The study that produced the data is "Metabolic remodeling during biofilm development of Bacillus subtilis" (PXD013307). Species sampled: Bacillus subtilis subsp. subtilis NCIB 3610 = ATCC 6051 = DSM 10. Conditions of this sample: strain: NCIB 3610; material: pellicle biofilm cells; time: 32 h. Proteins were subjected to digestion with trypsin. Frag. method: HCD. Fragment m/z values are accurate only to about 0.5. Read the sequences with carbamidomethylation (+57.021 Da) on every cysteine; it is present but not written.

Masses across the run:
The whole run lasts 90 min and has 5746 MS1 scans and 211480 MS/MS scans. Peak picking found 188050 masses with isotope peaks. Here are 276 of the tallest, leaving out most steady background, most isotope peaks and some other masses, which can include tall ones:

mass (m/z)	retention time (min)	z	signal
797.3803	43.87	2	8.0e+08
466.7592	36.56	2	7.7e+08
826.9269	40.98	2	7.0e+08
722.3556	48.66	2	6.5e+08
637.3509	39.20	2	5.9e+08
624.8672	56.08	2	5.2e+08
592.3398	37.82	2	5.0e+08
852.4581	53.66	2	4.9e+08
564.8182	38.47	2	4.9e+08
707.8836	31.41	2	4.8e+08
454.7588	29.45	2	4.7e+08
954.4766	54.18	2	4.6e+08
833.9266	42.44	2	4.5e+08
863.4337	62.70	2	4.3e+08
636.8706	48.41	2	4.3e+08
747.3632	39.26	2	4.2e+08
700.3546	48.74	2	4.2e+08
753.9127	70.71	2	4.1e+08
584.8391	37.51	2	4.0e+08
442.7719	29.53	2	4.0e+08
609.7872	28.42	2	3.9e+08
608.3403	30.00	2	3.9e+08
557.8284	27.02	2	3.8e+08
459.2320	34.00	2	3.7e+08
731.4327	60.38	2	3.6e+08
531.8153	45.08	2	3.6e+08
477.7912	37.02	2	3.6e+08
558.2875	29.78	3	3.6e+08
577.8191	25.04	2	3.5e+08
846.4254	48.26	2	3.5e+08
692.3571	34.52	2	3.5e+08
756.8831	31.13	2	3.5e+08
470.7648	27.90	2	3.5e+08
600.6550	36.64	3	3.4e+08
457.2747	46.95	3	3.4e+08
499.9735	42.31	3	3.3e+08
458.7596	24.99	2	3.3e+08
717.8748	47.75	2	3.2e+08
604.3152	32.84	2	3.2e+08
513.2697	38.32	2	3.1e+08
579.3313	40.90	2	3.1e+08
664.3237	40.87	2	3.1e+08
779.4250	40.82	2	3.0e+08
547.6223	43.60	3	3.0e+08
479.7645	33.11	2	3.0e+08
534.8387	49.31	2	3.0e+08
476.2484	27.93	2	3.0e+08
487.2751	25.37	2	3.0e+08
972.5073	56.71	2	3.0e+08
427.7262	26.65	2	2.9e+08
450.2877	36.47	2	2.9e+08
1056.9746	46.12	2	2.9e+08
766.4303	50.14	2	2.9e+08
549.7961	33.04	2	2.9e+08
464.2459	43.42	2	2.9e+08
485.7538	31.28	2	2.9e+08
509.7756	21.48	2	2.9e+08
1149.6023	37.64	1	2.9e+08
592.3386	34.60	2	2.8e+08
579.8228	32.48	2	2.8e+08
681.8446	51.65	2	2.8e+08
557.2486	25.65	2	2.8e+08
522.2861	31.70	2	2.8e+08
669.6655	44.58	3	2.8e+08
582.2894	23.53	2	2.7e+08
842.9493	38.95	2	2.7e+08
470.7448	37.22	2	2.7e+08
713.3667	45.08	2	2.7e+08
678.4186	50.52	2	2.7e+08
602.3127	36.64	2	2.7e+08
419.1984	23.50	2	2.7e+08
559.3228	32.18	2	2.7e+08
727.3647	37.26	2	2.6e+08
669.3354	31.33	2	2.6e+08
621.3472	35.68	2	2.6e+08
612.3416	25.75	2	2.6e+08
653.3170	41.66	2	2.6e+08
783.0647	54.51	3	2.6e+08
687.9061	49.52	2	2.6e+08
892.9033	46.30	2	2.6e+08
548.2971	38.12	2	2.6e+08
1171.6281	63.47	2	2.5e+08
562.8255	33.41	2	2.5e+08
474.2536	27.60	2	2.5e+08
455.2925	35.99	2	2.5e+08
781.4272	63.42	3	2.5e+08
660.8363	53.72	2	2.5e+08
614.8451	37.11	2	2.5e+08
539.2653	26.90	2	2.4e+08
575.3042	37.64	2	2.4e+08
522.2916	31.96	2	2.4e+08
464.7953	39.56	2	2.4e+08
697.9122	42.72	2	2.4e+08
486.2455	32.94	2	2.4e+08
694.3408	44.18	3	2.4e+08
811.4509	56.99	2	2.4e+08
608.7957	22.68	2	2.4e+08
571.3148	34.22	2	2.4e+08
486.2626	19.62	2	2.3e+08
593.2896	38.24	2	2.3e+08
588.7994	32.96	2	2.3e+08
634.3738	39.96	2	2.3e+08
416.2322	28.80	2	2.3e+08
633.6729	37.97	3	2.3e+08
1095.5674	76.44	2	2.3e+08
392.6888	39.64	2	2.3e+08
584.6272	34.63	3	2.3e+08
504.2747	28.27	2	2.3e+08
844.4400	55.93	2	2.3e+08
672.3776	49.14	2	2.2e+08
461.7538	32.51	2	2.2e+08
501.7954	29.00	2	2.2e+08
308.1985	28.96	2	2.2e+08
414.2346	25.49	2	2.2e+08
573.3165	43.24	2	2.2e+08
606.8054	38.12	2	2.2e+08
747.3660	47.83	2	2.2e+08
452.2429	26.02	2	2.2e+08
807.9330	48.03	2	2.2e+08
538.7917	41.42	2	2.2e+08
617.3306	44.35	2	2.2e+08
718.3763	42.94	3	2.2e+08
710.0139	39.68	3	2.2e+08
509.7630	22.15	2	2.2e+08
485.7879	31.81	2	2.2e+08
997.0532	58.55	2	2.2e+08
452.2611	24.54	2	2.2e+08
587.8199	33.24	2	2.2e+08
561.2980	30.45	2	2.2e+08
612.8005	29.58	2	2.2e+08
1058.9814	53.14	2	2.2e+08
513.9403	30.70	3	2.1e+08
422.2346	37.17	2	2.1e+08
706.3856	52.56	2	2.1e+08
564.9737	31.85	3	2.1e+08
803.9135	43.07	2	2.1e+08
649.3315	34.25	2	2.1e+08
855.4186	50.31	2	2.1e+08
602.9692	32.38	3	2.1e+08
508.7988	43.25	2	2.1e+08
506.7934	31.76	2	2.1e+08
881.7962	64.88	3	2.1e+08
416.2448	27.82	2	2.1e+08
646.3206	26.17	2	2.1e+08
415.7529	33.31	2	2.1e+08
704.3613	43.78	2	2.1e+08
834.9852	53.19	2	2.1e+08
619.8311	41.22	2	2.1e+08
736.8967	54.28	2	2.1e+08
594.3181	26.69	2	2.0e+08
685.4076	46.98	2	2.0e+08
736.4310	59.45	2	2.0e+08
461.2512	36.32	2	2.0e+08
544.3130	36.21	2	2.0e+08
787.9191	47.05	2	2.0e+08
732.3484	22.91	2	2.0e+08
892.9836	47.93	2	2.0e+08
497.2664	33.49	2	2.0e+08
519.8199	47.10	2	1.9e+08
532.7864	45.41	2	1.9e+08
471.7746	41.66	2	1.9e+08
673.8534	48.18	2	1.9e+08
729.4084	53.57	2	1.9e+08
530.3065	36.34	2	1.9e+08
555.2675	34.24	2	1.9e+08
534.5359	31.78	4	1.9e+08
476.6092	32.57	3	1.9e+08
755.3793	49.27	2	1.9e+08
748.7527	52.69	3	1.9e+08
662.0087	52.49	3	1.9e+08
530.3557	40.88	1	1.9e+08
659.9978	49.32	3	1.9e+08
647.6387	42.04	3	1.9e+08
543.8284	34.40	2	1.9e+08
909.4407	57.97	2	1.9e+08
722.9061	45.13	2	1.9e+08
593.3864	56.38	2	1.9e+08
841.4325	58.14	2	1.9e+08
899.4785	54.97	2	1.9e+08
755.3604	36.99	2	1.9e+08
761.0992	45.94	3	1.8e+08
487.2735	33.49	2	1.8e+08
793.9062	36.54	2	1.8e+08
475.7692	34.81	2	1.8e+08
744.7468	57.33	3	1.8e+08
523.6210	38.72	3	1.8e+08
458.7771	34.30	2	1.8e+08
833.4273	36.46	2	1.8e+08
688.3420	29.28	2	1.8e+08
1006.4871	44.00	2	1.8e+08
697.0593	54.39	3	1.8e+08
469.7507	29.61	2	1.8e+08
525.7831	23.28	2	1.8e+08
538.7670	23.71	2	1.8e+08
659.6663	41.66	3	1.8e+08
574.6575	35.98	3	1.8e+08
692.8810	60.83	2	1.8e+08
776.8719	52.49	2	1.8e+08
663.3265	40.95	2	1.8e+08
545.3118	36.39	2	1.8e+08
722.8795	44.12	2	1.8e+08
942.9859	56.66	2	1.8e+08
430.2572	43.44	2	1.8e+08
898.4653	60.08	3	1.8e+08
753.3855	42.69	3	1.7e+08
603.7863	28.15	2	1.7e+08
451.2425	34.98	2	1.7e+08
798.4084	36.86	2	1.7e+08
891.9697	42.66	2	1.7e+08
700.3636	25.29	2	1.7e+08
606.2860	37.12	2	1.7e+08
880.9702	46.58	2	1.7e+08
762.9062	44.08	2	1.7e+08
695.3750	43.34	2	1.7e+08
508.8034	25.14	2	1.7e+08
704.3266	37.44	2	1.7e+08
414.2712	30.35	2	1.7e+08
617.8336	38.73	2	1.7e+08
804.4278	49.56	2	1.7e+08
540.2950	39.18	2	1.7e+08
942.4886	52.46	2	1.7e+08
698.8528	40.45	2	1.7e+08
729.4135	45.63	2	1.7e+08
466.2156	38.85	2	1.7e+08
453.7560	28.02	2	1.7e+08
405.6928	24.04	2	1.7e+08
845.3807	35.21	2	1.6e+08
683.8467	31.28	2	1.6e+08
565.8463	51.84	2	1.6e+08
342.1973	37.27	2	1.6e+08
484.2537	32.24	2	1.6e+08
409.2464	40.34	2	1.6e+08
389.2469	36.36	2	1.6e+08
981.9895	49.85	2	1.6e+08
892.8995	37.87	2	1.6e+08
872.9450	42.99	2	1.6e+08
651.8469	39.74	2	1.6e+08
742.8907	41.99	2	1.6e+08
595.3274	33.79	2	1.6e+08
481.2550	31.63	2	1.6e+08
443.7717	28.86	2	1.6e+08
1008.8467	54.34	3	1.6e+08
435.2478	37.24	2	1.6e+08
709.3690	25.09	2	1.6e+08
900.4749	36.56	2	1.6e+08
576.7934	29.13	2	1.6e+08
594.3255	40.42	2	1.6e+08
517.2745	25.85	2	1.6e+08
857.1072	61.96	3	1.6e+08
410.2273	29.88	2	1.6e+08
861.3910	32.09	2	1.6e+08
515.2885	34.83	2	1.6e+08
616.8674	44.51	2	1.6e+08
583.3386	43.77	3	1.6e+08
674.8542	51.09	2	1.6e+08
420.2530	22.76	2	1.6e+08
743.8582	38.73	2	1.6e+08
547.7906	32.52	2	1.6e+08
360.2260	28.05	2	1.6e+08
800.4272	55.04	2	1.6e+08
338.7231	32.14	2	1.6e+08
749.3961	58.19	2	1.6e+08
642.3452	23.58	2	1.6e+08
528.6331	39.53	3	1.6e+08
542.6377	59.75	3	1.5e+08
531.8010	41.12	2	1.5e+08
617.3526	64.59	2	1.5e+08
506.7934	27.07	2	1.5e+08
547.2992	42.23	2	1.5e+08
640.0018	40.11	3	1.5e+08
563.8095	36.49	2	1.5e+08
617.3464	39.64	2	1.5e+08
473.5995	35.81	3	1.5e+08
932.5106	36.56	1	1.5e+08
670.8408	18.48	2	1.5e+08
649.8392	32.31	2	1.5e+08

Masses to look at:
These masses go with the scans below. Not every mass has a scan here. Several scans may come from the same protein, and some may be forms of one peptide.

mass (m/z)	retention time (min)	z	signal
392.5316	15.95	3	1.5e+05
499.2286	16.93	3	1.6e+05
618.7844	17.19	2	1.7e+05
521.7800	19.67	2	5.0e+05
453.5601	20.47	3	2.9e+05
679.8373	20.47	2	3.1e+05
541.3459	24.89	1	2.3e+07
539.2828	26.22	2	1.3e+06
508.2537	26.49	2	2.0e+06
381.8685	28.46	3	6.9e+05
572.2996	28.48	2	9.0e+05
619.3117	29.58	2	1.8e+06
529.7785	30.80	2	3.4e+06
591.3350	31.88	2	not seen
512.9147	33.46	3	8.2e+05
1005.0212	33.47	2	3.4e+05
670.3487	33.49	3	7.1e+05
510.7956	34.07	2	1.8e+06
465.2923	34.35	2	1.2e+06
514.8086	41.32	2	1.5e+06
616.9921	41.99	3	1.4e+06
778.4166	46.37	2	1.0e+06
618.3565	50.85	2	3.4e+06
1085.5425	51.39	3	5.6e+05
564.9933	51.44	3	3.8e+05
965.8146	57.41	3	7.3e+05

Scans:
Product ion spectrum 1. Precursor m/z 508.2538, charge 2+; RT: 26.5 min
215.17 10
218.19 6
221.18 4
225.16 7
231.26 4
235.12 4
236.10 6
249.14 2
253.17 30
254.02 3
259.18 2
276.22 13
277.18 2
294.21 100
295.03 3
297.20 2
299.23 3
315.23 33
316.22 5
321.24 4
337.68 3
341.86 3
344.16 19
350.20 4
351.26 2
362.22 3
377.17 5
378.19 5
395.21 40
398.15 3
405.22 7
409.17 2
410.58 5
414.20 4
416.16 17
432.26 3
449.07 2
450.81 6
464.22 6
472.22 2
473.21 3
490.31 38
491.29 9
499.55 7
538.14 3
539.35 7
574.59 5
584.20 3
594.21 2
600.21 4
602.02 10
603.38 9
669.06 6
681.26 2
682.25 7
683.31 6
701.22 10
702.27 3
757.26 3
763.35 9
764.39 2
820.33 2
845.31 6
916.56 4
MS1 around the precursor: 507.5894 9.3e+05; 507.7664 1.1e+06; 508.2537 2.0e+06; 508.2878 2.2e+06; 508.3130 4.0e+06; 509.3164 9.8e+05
Call: DHYWVPAK - 0.99
Fragment annotation: 218.19 y2, 315.23 y3, 414.20 y4, 763.35 y6, 253.17 b2, 416.16 b3, 602.02 b4, 701.22 b5, 297.20 y3-18, 235.12 b2-18, 398.15 b3-18, 584.20 b4-18, 225.16 a2, 702.27 b5 13C, 764.39 y6 13C

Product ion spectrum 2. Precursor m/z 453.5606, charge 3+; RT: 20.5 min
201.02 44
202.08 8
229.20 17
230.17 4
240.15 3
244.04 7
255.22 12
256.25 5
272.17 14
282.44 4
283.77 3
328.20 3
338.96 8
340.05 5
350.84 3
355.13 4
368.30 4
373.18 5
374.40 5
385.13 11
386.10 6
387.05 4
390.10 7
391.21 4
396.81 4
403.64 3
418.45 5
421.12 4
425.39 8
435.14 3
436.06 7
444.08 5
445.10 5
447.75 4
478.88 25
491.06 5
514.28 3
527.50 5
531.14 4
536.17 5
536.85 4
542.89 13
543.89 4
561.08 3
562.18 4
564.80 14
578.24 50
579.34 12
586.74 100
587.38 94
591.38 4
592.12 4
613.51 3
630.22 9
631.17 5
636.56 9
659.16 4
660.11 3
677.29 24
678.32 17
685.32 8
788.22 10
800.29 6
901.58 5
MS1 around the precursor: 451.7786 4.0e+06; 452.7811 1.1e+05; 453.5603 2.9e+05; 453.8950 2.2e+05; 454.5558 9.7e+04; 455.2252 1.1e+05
Call: SVTDRDGNELPR - 0.99
Fragment annotation: 272.17 y2, 385.13 y3, 514.28 y4, 685.32 y6, 800.29 y7, 586.74 y10^2+, 636.56 y11^2+, 255.22 y2-17, 478.88 y8^2+ or b9-18^2+, 578.24 y10-18^2+ or y10-17^2+

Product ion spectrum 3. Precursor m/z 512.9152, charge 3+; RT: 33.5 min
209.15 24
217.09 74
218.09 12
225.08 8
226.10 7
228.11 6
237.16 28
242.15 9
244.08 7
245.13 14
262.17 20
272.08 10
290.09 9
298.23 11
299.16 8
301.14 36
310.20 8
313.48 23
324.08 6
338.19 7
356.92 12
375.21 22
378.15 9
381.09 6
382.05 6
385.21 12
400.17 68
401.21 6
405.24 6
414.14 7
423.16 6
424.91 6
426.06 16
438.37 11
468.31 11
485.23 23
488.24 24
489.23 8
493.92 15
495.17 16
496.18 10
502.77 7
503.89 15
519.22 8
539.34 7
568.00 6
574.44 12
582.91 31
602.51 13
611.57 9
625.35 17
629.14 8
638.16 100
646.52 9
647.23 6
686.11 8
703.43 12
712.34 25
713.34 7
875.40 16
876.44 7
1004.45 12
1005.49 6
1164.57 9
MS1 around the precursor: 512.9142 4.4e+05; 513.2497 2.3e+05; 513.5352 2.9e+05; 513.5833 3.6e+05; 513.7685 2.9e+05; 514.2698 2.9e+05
Call: MLQCEYSHLISR - 0.99
Fragment annotation: 262.17 y2, 375.21 y3, 488.24 y4, 625.35 y5, 712.34 y6, 356.92 y6^2+, 875.40 y7, 438.37 y7^2+, 1004.45 y8, 502.77 y8^2+, 1164.57 y9, 582.91 y9^2+, 647.23 y10^2+, 703.43 y11^2+, 245.13 b2, 638.16 b10^2+, 244.08 y2-18, 217.09 a2, 489.23 y4 13C, 713.34 y6 13C, 876.44 y7 13C, 1005.49 y8 13C

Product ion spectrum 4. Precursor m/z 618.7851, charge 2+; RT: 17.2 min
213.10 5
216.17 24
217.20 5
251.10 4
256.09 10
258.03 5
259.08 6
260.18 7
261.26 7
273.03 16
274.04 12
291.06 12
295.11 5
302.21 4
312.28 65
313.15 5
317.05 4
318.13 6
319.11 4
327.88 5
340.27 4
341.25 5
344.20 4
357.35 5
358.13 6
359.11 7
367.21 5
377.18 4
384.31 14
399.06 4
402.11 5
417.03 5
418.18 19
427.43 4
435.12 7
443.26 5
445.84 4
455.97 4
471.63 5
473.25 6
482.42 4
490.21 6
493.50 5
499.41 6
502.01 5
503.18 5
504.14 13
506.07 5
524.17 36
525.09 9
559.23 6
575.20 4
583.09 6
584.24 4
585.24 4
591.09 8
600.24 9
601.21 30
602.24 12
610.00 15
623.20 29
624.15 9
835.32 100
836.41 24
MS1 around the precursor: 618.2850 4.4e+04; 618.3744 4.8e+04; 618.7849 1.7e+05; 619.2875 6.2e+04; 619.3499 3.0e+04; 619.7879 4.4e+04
Call: GESQPDVPDHR - 0.99
Fragment annotation: 524.17 y4, 623.20 y5, 835.32 y7, 418.18 y7^2+, 274.04 b3, 402.11 b4, 295.11 y2-17, 256.09 b3-18, 312.28 y5^2+ or y2, 610.00 precursor-18^2+, 525.09 y4 13C, 624.15 y5 13C, 836.41 y7 13C

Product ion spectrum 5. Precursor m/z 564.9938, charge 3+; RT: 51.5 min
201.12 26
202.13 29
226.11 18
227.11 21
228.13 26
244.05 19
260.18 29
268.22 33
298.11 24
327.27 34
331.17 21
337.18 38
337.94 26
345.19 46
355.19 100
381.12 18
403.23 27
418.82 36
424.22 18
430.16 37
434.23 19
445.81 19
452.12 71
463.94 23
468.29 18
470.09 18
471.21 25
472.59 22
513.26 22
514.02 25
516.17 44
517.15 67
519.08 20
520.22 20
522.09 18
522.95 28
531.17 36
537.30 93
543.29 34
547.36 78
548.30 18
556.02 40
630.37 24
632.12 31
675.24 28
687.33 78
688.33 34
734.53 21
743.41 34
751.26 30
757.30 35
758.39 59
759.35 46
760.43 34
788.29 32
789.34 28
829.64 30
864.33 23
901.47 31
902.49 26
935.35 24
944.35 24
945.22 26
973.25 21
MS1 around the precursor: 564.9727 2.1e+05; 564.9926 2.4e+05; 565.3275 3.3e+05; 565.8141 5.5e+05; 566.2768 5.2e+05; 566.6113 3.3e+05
Call: SNIGHLELAAGISGLIK - 0.99
Fragment annotation: 260.18 y2, 430.16 y4, 517.15 y5, 630.37 y6, 687.33 y7, 758.39 y8, 202.13 b2, 751.26 b7, 864.33 b8, 935.35 b9, 468.29 b9^2+, 632.12 b13^2+, 298.11 b3-17, 688.33 y7 13C

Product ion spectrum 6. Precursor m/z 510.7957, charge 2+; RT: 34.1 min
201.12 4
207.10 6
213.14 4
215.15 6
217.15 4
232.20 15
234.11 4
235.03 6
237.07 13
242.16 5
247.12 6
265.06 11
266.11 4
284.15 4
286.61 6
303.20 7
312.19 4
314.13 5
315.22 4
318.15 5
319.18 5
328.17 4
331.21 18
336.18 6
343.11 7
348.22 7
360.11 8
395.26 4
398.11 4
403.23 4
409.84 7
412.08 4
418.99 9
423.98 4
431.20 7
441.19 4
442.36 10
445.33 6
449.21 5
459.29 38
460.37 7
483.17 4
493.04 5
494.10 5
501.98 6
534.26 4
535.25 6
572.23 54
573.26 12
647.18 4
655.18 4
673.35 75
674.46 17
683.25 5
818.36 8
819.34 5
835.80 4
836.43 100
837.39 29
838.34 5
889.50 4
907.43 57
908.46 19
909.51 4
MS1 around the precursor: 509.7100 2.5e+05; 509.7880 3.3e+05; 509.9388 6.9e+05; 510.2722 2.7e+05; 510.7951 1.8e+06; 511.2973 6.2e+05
Call: IAYTLQVGR - 0.50 / LAYTLQVGR - 0.50
Fragment annotation, taking the likeliest candidate: 232.20 y2, 331.21 y3, 459.29 y4, 572.23 y5, 673.35 y6, 836.43 y7, 418.99 y7^2+, 907.43 y8, 348.22 b3, 449.21 b4, 215.15 y2-17, 314.13 y3-17, 889.50 y8-18, 431.20 b4-18, 460.37 y4 13C, 573.26 y5 13C, 674.46 y6 13C, 837.39 y7 13C, 908.46 y8 13C

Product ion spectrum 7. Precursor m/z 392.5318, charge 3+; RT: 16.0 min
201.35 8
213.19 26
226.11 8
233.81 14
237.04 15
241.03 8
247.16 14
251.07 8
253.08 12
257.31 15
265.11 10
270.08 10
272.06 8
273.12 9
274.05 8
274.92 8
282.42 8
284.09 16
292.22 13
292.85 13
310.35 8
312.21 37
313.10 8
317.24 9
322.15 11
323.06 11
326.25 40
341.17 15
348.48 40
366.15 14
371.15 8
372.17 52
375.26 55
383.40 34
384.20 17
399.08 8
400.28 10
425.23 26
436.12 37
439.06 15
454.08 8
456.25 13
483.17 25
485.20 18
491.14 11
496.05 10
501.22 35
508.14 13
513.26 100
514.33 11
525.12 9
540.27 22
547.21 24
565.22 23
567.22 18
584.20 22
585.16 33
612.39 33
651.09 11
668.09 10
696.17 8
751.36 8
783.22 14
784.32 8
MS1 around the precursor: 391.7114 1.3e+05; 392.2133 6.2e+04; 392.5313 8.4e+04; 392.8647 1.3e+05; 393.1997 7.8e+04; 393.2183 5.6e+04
Call: KYTDQDLHR - 0.99
Fragment annotation: 312.21 y2, 425.23 y3, 540.27 y4, 783.22 y6, 292.22 b2, 508.14 b4, 751.36 b6, 501.22 b8^2+, 375.26 b3-18, 784.32 y6 13C

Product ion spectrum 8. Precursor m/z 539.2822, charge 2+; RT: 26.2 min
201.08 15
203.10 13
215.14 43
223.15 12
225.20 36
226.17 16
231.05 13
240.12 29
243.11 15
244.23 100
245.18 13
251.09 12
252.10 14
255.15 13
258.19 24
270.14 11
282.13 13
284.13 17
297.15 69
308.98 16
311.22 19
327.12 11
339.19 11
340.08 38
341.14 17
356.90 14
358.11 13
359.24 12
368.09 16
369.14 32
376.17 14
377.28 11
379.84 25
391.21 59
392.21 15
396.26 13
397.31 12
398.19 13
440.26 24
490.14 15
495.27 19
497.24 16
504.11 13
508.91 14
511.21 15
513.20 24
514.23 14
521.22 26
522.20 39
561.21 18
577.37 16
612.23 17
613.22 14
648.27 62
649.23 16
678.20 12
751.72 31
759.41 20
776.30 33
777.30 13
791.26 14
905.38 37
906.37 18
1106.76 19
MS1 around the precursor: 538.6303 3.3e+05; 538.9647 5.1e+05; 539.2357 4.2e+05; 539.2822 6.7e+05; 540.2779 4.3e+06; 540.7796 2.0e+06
Call: ATEQSAVFPK - 0.99
Fragment annotation: 244.23 y2, 391.21 y3, 490.14 y4, 561.21 y5, 648.27 y6, 776.30 y7, 905.38 y8, 284.13 b3-18, 392.21 y3 13C, 649.23 y6 13C, 777.30 y7 13C, 906.37 y8 13C

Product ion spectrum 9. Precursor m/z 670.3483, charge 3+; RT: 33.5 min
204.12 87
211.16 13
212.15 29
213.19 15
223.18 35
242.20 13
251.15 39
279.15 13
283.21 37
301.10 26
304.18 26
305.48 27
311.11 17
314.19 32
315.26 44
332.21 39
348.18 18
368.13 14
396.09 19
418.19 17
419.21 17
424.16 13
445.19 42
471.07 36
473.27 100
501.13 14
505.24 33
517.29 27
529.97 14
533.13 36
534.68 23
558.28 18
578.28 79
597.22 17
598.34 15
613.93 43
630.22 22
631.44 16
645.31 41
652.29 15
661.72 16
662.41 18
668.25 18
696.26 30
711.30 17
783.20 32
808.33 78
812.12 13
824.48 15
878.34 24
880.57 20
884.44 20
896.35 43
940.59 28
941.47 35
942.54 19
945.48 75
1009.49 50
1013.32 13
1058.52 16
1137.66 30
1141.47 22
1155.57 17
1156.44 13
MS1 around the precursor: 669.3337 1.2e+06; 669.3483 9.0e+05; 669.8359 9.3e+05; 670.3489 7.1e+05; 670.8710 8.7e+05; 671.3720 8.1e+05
Call: ANSEHTATEQPNVIVLSAK - 0.99
Fragment annotation: 418.19 y4, 517.29 y5, 630.22 y6, 940.59 y9, 711.30 b7, 941.47 b9, 896.35 b17^2+, 471.07 y9^2+ or b9^2+, 942.54 b9 13C

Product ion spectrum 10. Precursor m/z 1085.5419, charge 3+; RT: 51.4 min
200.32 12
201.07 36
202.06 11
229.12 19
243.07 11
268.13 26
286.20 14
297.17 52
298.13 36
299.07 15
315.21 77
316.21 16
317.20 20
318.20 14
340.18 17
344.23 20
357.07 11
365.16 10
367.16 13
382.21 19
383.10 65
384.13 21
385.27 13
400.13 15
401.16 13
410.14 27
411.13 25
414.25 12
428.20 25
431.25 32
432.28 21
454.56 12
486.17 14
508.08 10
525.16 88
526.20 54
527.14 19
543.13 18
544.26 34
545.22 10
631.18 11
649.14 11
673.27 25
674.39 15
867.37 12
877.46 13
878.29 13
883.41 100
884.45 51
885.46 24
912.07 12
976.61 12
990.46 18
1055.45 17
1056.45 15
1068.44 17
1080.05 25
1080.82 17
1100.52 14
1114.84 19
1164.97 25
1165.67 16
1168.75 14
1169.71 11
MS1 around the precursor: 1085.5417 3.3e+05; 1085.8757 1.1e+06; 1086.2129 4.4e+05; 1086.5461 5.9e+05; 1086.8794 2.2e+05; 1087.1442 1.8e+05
Call: QADIDPSTVTYIEAHGTGTELGDPIEINGLK - 0.90
Fragment annotation: 317.20 y3, 431.25 y4, 544.26 y5, 673.27 y6, 883.41 y8, 1055.45 y10, 1168.75 y11, 1164.97 y22^2+, 315.21 b3, 428.20 b4, 543.13 b5, 1100.52 b21^2+, 414.25 y4-17, 297.17 b3-18, 410.14 b4-18, 525.16 b5-18, 545.22 y5 13C, 884.45 y8 13C, 1169.71 y11 13C

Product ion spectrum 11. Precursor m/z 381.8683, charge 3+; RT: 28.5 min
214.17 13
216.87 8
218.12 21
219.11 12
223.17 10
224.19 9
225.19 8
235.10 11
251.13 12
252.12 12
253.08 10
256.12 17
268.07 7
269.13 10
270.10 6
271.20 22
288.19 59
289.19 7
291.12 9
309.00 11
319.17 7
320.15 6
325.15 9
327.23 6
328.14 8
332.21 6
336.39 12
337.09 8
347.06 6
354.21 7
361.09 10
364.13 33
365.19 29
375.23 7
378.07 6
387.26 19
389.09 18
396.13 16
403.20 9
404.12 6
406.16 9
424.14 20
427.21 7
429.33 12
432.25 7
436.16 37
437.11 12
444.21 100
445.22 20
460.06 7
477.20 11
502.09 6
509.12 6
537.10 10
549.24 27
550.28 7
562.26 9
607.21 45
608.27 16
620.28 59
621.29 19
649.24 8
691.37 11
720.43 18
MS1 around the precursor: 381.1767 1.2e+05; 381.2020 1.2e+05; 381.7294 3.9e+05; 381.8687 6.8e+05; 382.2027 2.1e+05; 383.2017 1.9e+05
Call: DGNHIYGVIR - 0.99
Fragment annotation: 288.19 y2, 387.26 y3, 444.21 y4, 607.21 y5, 720.43 y6, 424.14 b4, 271.20 y2-17, 427.21 y4-17, 406.16 b4-18, 396.13 a4, 269.13 b5^2+ or b3-18, 445.22 y4 13C, 608.27 y5 13C

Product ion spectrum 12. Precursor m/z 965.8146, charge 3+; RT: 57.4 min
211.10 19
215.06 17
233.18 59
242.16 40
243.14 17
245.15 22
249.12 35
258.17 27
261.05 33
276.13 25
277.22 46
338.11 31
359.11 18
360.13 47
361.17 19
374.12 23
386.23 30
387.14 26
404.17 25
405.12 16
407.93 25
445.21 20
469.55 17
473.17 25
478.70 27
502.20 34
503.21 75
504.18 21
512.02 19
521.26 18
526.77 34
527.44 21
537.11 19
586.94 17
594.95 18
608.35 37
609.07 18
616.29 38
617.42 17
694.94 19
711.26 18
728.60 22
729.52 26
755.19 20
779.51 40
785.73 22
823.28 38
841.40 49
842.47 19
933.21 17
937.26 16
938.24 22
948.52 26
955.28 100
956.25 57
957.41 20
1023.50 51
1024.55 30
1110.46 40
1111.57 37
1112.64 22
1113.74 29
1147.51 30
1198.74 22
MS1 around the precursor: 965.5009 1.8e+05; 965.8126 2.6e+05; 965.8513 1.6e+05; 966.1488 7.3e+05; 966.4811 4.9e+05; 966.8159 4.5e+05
Call: SLHCETLNPYLQLTDSPFYIVQEK - 0.99
Fragment annotation: 276.13 y2, 404.17 y3, 503.21 y4, 616.29 y5, 779.51 y6, 1023.50 y8, 1110.46 y9, 338.11 b3, 955.28 b8, 478.70 b8^2+, 526.77 b9^2+, 608.35 b10^2+, 823.28 b7-18, 711.26 y12-18^2+ or b6-17, 841.40 b7 or y14^2+, 504.18 y4 13C, 617.42 y5 13C, 956.25 b8 13C, 1024.55 y8 13C

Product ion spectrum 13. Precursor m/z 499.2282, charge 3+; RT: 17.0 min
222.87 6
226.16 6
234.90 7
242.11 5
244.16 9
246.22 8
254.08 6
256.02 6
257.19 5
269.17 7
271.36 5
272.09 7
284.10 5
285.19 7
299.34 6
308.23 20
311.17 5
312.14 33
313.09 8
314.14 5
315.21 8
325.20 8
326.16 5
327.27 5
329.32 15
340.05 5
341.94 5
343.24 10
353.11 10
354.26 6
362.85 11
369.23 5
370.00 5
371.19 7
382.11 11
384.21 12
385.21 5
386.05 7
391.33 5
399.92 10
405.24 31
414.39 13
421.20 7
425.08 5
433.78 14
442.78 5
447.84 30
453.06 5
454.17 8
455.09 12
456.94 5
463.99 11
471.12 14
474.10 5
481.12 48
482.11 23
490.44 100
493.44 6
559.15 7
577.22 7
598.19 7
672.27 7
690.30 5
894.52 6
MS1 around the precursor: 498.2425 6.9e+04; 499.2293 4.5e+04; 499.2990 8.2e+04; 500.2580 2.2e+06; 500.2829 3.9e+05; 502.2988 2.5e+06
Call: HMDAEEVTDHRR - 0.90
Fragment annotation: 269.17 b2, 384.21 b3, 455.09 b4

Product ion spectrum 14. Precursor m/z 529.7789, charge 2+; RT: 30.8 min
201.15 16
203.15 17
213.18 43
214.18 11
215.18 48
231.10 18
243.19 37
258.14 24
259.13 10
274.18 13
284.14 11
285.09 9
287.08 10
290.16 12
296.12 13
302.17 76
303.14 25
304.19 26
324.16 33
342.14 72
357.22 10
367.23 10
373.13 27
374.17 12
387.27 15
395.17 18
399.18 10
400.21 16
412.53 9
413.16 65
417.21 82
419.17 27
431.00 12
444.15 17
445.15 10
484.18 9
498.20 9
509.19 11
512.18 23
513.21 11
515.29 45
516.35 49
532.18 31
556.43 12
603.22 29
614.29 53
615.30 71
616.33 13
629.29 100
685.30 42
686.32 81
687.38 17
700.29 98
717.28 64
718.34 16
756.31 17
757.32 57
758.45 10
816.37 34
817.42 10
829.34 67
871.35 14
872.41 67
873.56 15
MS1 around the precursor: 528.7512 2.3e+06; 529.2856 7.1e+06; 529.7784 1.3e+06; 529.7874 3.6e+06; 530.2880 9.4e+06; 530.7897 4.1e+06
Call: ELVNAIEDR - 0.99
Fragment annotation: 290.16 y2, 419.17 y3, 532.18 y4, 603.22 y5, 302.17 y5^2+, 717.28 y6, 816.37 y7, 243.19 b2, 342.14 b3, 324.16 b3-18, 509.19 b5-18, 215.18 a2, 718.34 y6 13C, 817.42 y7 13C

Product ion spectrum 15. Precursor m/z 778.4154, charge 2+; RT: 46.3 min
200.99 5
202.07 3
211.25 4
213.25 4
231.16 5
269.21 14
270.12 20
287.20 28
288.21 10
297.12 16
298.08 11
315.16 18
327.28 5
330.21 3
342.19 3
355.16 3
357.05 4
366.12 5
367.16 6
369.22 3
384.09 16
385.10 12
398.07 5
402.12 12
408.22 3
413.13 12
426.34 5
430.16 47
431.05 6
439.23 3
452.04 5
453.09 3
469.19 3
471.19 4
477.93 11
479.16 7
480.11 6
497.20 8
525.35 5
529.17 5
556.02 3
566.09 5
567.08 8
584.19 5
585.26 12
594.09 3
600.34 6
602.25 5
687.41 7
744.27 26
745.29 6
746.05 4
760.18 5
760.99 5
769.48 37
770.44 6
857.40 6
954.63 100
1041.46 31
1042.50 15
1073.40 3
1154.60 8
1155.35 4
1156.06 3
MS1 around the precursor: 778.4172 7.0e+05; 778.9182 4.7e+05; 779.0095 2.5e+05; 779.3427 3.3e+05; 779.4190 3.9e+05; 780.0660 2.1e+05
Call: QWSLSPIGSAVPGTR - 0.99
Fragment annotation: 430.16 y4, 529.17 y5, 600.34 y6, 687.41 y7, 744.27 y8, 857.40 y9, 954.63 y10, 477.93 y10^2+, 1041.46 y11, 1154.60 y12, 315.16 b2, 402.12 b3, 602.25 b5, 413.13 y4-17, 297.12 b2-18, 384.09 b3-18, 497.20 b4-18, 584.19 b5-18, 585.26 b5-17, 287.20 a2, 769.48 precursor-18^2+, 431.05 y4 13C, 745.29 y8 13C, 1042.50 y11 13C

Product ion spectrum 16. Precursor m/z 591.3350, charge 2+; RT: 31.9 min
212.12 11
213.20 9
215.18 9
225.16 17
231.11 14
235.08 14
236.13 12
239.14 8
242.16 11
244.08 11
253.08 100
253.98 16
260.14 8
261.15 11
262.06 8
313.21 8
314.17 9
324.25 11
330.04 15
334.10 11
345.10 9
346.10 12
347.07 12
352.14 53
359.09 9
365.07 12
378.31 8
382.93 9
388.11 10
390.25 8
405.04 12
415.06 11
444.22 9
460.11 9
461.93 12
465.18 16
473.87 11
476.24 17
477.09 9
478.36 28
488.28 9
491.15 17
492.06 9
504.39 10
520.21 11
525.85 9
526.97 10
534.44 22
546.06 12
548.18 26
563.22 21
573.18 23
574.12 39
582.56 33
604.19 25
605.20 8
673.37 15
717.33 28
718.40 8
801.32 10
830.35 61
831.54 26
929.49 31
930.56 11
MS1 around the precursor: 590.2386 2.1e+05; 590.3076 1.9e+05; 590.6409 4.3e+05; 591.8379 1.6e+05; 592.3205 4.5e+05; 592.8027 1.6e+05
Call: DHVLLITGGTR - 0.99
Fragment annotation: 390.25 y4, 491.15 y5, 604.19 y6, 717.33 y7, 359.09 y7^2+, 830.35 y8, 929.49 y9, 253.08 b2, 352.14 b3, 465.18 b4, 235.08 b2-18, 334.10 b3-18, 673.37 b6-18, 582.56 precursor-18^2+, 605.20 y6 13C, 718.40 y7 13C, 831.54 y8 13C, 930.56 y9 13C

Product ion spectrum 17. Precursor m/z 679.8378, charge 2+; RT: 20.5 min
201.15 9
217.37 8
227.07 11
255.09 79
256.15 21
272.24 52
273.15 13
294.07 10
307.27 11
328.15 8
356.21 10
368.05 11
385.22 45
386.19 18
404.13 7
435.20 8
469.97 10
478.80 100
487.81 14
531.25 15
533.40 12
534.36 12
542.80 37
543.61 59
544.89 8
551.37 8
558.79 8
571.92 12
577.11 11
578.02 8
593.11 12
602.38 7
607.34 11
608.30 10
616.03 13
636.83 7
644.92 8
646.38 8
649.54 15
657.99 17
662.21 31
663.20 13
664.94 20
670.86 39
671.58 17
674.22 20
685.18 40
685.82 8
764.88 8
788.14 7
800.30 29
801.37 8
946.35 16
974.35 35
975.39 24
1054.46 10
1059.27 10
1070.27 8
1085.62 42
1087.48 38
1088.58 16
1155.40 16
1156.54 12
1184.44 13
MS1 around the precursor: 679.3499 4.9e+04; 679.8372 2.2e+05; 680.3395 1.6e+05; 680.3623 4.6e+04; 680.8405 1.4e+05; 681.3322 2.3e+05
The same neutral mass as scan 2, at another charge and at about the same time. Shared peaks include that scan's y2, y3, y6 and y7.
Call: SVTDRDGNELPR - 0.99
Fragment annotation: 272.24 y2, 385.22 y3, 685.18 y6, 800.30 y7, 478.80 y8^2+, 674.22 b6, 974.35 b9, 487.81 b9^2+, 1087.48 b10, 1184.44 b11, 255.09 y2-17, 1054.46 y9-17, 1070.27 b10-17, 531.25 a5, 946.35 a9, 670.86 precursor-18^2+, 801.37 y7 13C, 975.39 b9 13C, 1088.58 b10 13C

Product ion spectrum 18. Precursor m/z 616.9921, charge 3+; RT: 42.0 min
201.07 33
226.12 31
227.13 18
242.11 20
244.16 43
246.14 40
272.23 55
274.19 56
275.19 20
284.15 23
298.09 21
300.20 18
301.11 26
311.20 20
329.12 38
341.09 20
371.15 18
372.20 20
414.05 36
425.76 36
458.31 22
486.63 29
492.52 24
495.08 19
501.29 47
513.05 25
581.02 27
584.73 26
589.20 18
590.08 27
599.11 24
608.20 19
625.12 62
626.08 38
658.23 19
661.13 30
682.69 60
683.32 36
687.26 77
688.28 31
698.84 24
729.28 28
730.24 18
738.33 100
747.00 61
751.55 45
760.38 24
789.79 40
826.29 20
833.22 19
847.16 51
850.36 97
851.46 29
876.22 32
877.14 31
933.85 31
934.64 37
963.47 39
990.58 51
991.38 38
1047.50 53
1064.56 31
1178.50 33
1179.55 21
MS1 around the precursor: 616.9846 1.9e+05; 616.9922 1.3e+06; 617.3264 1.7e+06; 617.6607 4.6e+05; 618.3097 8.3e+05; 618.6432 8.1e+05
Call: GVSIQWNTLYGETKPR - 0.99
Fragment annotation: 272.23 y2, 501.29 y4, 687.26 y6, 850.36 y7, 425.76 y7^2+, 963.47 y8, 1064.56 y9, 1178.50 y10, 590.08 y10^2+, 682.69 y11^2+, 747.00 y12^2+, 847.16 y14^2+, 244.16 b3, 789.79 b14^2+, 226.12 b3-18, 688.28 y6 13C, 851.46 y7 13C, 1179.55 y10 13C

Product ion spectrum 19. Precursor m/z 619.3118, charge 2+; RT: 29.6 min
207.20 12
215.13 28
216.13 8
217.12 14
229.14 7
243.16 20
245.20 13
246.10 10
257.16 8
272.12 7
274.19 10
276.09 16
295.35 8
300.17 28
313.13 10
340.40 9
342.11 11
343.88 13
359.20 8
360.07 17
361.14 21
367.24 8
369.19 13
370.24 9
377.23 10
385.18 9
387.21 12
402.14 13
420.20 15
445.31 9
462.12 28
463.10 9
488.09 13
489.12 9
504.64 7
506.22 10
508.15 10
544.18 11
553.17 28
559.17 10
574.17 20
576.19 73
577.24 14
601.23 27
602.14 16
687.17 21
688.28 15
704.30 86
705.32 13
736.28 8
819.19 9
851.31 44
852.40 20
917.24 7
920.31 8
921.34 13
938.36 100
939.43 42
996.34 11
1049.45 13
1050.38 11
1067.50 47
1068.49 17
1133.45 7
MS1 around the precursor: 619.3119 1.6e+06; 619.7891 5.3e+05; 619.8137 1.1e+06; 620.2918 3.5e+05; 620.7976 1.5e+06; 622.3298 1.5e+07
Call: GLESFQNTSVR - 0.99
Fragment annotation: 274.19 y2, 361.14 y3, 462.12 y4, 576.19 y5, 704.30 y6, 851.31 y7, 938.36 y8, 1067.50 y9, 300.17 b3, 387.21 b4, 257.16 y2-17, 559.17 y5-17, 920.31 y8-18, 921.34 y8-17, 1049.45 y9-18, 369.19 b4-18, 272.12 a3, 359.20 a4, 506.22 a5, 463.10 y4 13C, 577.24 y5 13C, 705.32 y6 13C, 852.40 y7 13C, 939.43 y8 13C, 1068.49 y9 13C

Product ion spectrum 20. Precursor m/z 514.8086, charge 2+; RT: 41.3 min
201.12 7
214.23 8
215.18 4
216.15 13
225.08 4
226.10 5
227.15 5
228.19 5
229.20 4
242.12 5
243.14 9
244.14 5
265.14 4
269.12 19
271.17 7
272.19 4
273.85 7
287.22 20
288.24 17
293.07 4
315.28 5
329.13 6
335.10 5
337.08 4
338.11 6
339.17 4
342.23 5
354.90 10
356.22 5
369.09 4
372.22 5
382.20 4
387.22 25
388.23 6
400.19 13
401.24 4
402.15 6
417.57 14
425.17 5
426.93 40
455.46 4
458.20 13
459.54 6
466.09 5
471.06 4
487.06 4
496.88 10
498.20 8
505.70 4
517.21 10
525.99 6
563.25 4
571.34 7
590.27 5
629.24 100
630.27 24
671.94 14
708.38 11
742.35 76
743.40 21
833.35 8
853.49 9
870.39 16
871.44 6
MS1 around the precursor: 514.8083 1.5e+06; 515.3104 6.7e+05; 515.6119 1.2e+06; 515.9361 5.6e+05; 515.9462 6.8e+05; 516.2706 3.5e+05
Call: ASQLLEVIR - 0.99
Fragment annotation: 387.22 y3, 629.24 y5, 742.35 y6, 870.39 y7, 287.22 b3, 400.19 b4, 271.17 y2-17, 498.20 y4-18, 853.49 y7-17, 426.93 y7-18^2+, 269.12 b3-18, 382.20 b4-18, 388.23 y3 13C, 401.24 b4 13C, 630.27 y5 13C, 743.40 y6 13C, 871.44 y7 13C

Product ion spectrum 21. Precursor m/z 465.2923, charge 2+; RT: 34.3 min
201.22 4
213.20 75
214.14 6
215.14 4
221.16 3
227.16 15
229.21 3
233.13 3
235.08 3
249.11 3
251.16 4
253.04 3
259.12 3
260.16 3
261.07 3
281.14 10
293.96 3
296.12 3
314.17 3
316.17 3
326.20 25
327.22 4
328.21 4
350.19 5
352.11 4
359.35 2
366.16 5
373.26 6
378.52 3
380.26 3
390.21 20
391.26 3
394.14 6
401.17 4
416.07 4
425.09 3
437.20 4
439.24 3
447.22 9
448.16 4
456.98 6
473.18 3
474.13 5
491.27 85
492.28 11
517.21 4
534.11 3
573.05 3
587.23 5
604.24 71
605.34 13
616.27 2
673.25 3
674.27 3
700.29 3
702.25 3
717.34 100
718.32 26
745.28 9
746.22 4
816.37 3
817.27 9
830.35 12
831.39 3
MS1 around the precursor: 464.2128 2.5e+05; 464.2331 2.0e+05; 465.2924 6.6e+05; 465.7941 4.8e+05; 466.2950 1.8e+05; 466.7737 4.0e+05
Against scan 16, this peptide measures about 252.09 Da lighter. Shared peaks include that scan's y4, y5, y6, y7 and y8. Shifted by that mass: scan 16's b4 to 213.20 (b2 here).
Call: VLLITGGTR - 0.99
Fragment annotation: 390.21 y4, 491.27 y5, 604.24 y6, 717.34 y7, 830.35 y8, 213.20 b2, 326.20 b3, 439.24 b4, 259.12 y2-17, 316.17 y3-17, 473.18 y5-18, 587.23 y6-17, 391.26 y4 13C, 492.28 y5 13C, 605.34 y6 13C, 718.32 y7 13C, 831.39 y8 13C

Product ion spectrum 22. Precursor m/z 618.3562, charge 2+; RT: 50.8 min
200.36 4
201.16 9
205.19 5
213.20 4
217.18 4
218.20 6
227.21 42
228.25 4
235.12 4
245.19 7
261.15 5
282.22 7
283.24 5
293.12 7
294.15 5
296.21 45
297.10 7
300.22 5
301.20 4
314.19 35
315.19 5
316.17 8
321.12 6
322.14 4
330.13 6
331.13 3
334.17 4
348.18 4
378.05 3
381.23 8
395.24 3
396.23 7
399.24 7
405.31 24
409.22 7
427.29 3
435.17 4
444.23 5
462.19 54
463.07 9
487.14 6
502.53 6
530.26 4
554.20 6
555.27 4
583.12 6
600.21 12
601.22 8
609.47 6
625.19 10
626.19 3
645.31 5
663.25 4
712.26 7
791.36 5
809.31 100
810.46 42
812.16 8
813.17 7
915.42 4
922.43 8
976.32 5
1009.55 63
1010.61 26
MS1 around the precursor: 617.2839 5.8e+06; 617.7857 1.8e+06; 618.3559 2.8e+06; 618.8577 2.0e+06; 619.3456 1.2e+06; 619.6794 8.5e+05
Call: LISLPSYPFAK - 0.99
Fragment annotation: 218.20 y2, 462.19 y4, 625.19 y5, 712.26 y6, 809.31 y7, 405.31 y7^2+, 922.43 y8, 1009.55 y9, 227.21 b2, 314.19 b3, 427.29 b4, 201.16 y2-17, 444.23 y4-18, 791.36 y7-18, 296.21 b3-18, 409.22 b4-18, 399.24 a4, 463.07 y4 13C, 626.19 y5 13C, 810.46 y7 13C, 1010.61 y9 13C

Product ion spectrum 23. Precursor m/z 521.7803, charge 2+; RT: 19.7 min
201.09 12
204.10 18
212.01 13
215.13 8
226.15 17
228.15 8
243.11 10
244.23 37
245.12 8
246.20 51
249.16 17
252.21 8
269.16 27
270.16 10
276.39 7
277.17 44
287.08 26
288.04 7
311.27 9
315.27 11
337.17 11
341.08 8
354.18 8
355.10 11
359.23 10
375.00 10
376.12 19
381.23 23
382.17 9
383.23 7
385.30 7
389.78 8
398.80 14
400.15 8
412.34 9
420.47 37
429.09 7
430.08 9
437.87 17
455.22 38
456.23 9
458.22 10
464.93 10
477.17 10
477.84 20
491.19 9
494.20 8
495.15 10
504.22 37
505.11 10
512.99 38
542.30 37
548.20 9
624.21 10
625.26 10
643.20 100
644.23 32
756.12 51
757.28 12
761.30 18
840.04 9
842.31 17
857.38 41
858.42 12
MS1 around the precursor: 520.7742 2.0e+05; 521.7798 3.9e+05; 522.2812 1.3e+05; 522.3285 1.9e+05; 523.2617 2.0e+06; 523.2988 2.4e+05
Call: ANTLTSPNPK - 0.99
Fragment annotation: 244.23 y2, 455.22 y4, 542.30 y5, 643.20 y6, 756.12 y7, 857.38 y8, 429.09 y8^2+, 287.08 b3, 400.15 b4, 226.15 y2-18, 341.08 y3-17, 625.26 y6-18, 269.16 b3-18, 512.99 precursor-18^2+, 456.23 y4 13C, 644.23 y6 13C, 757.28 y7 13C, 858.42 y8 13C

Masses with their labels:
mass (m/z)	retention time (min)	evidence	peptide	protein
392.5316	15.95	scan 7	KYTDQDLHR	pksJ
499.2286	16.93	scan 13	HMDAEEVTDHRR	pksJ
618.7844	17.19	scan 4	GESQPDVPDHR	pksJ
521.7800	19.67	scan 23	ANTLTSPNPK	pksJ
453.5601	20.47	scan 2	SVTDRDGNELPR	pksJ
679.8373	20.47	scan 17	SVTDRDGNELPR	pksJ
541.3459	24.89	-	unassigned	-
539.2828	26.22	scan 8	ATEQSAVFPK	pksJ
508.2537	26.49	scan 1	DHYWVPAK	pksJ
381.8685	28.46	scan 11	DGNHIYGVIR	pksJ
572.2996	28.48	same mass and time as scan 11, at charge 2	DGNHIYGVIR	pksJ
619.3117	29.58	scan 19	GLESFQNTSVR	pksJ
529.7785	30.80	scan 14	ELVNAIEDR	pksJ
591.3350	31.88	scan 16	DHVLLITGGTR	pksJ
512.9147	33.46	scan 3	MLQCEYSHLISR	pksJ
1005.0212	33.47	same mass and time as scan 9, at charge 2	ANSEHTATEQPNVIVLSAK	pksJ
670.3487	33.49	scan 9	ANSEHTATEQPNVIVLSAK	pksJ
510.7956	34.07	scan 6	IAYTLQVGR (I or L uncertain)	pksJ (or a close relative)
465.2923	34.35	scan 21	VLLITGGTR	pksJ (or a close relative)
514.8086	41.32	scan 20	ASQLLEVIR	pksJ
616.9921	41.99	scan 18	GVSIQWNTLYGETKPR	pksJ
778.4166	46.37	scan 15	QWSLSPIGSAVPGTR	pksJ
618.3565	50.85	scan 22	LISLPSYPFAK	pksJ
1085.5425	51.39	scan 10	QADIDPSTVTYIEAHGTGTELGDPIEINGLK	pksJ
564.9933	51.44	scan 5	SNIGHLELAAGISGLIK	pksJ
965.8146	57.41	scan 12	SLHCETLNPYLQLTDSPFYIVQEK	pksJ

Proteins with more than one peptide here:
- Scans 1, 2, 3, 4, 5, 6, 7, 8, 9, 10, 11, 12, 13, 14, 15, 16, 17, 18, 19, 20, 21, 22 and 23: 22 peptides of Polyketide synthase PksJ (pksJ, P40806). These scans cover residues 3592-3601, 3611-3620, 3632-3662, 3673-3683, 3691-3707, 3720-3743, 3748-3759, 3784-3802, 3811-3819, 3822-3839, 3917-3951, 3960-3968, 3976-3990, 4077-4087, 4099-4122 and 4161-4181 of its 5043 residues. 2 of the peptides could also come from a close relative.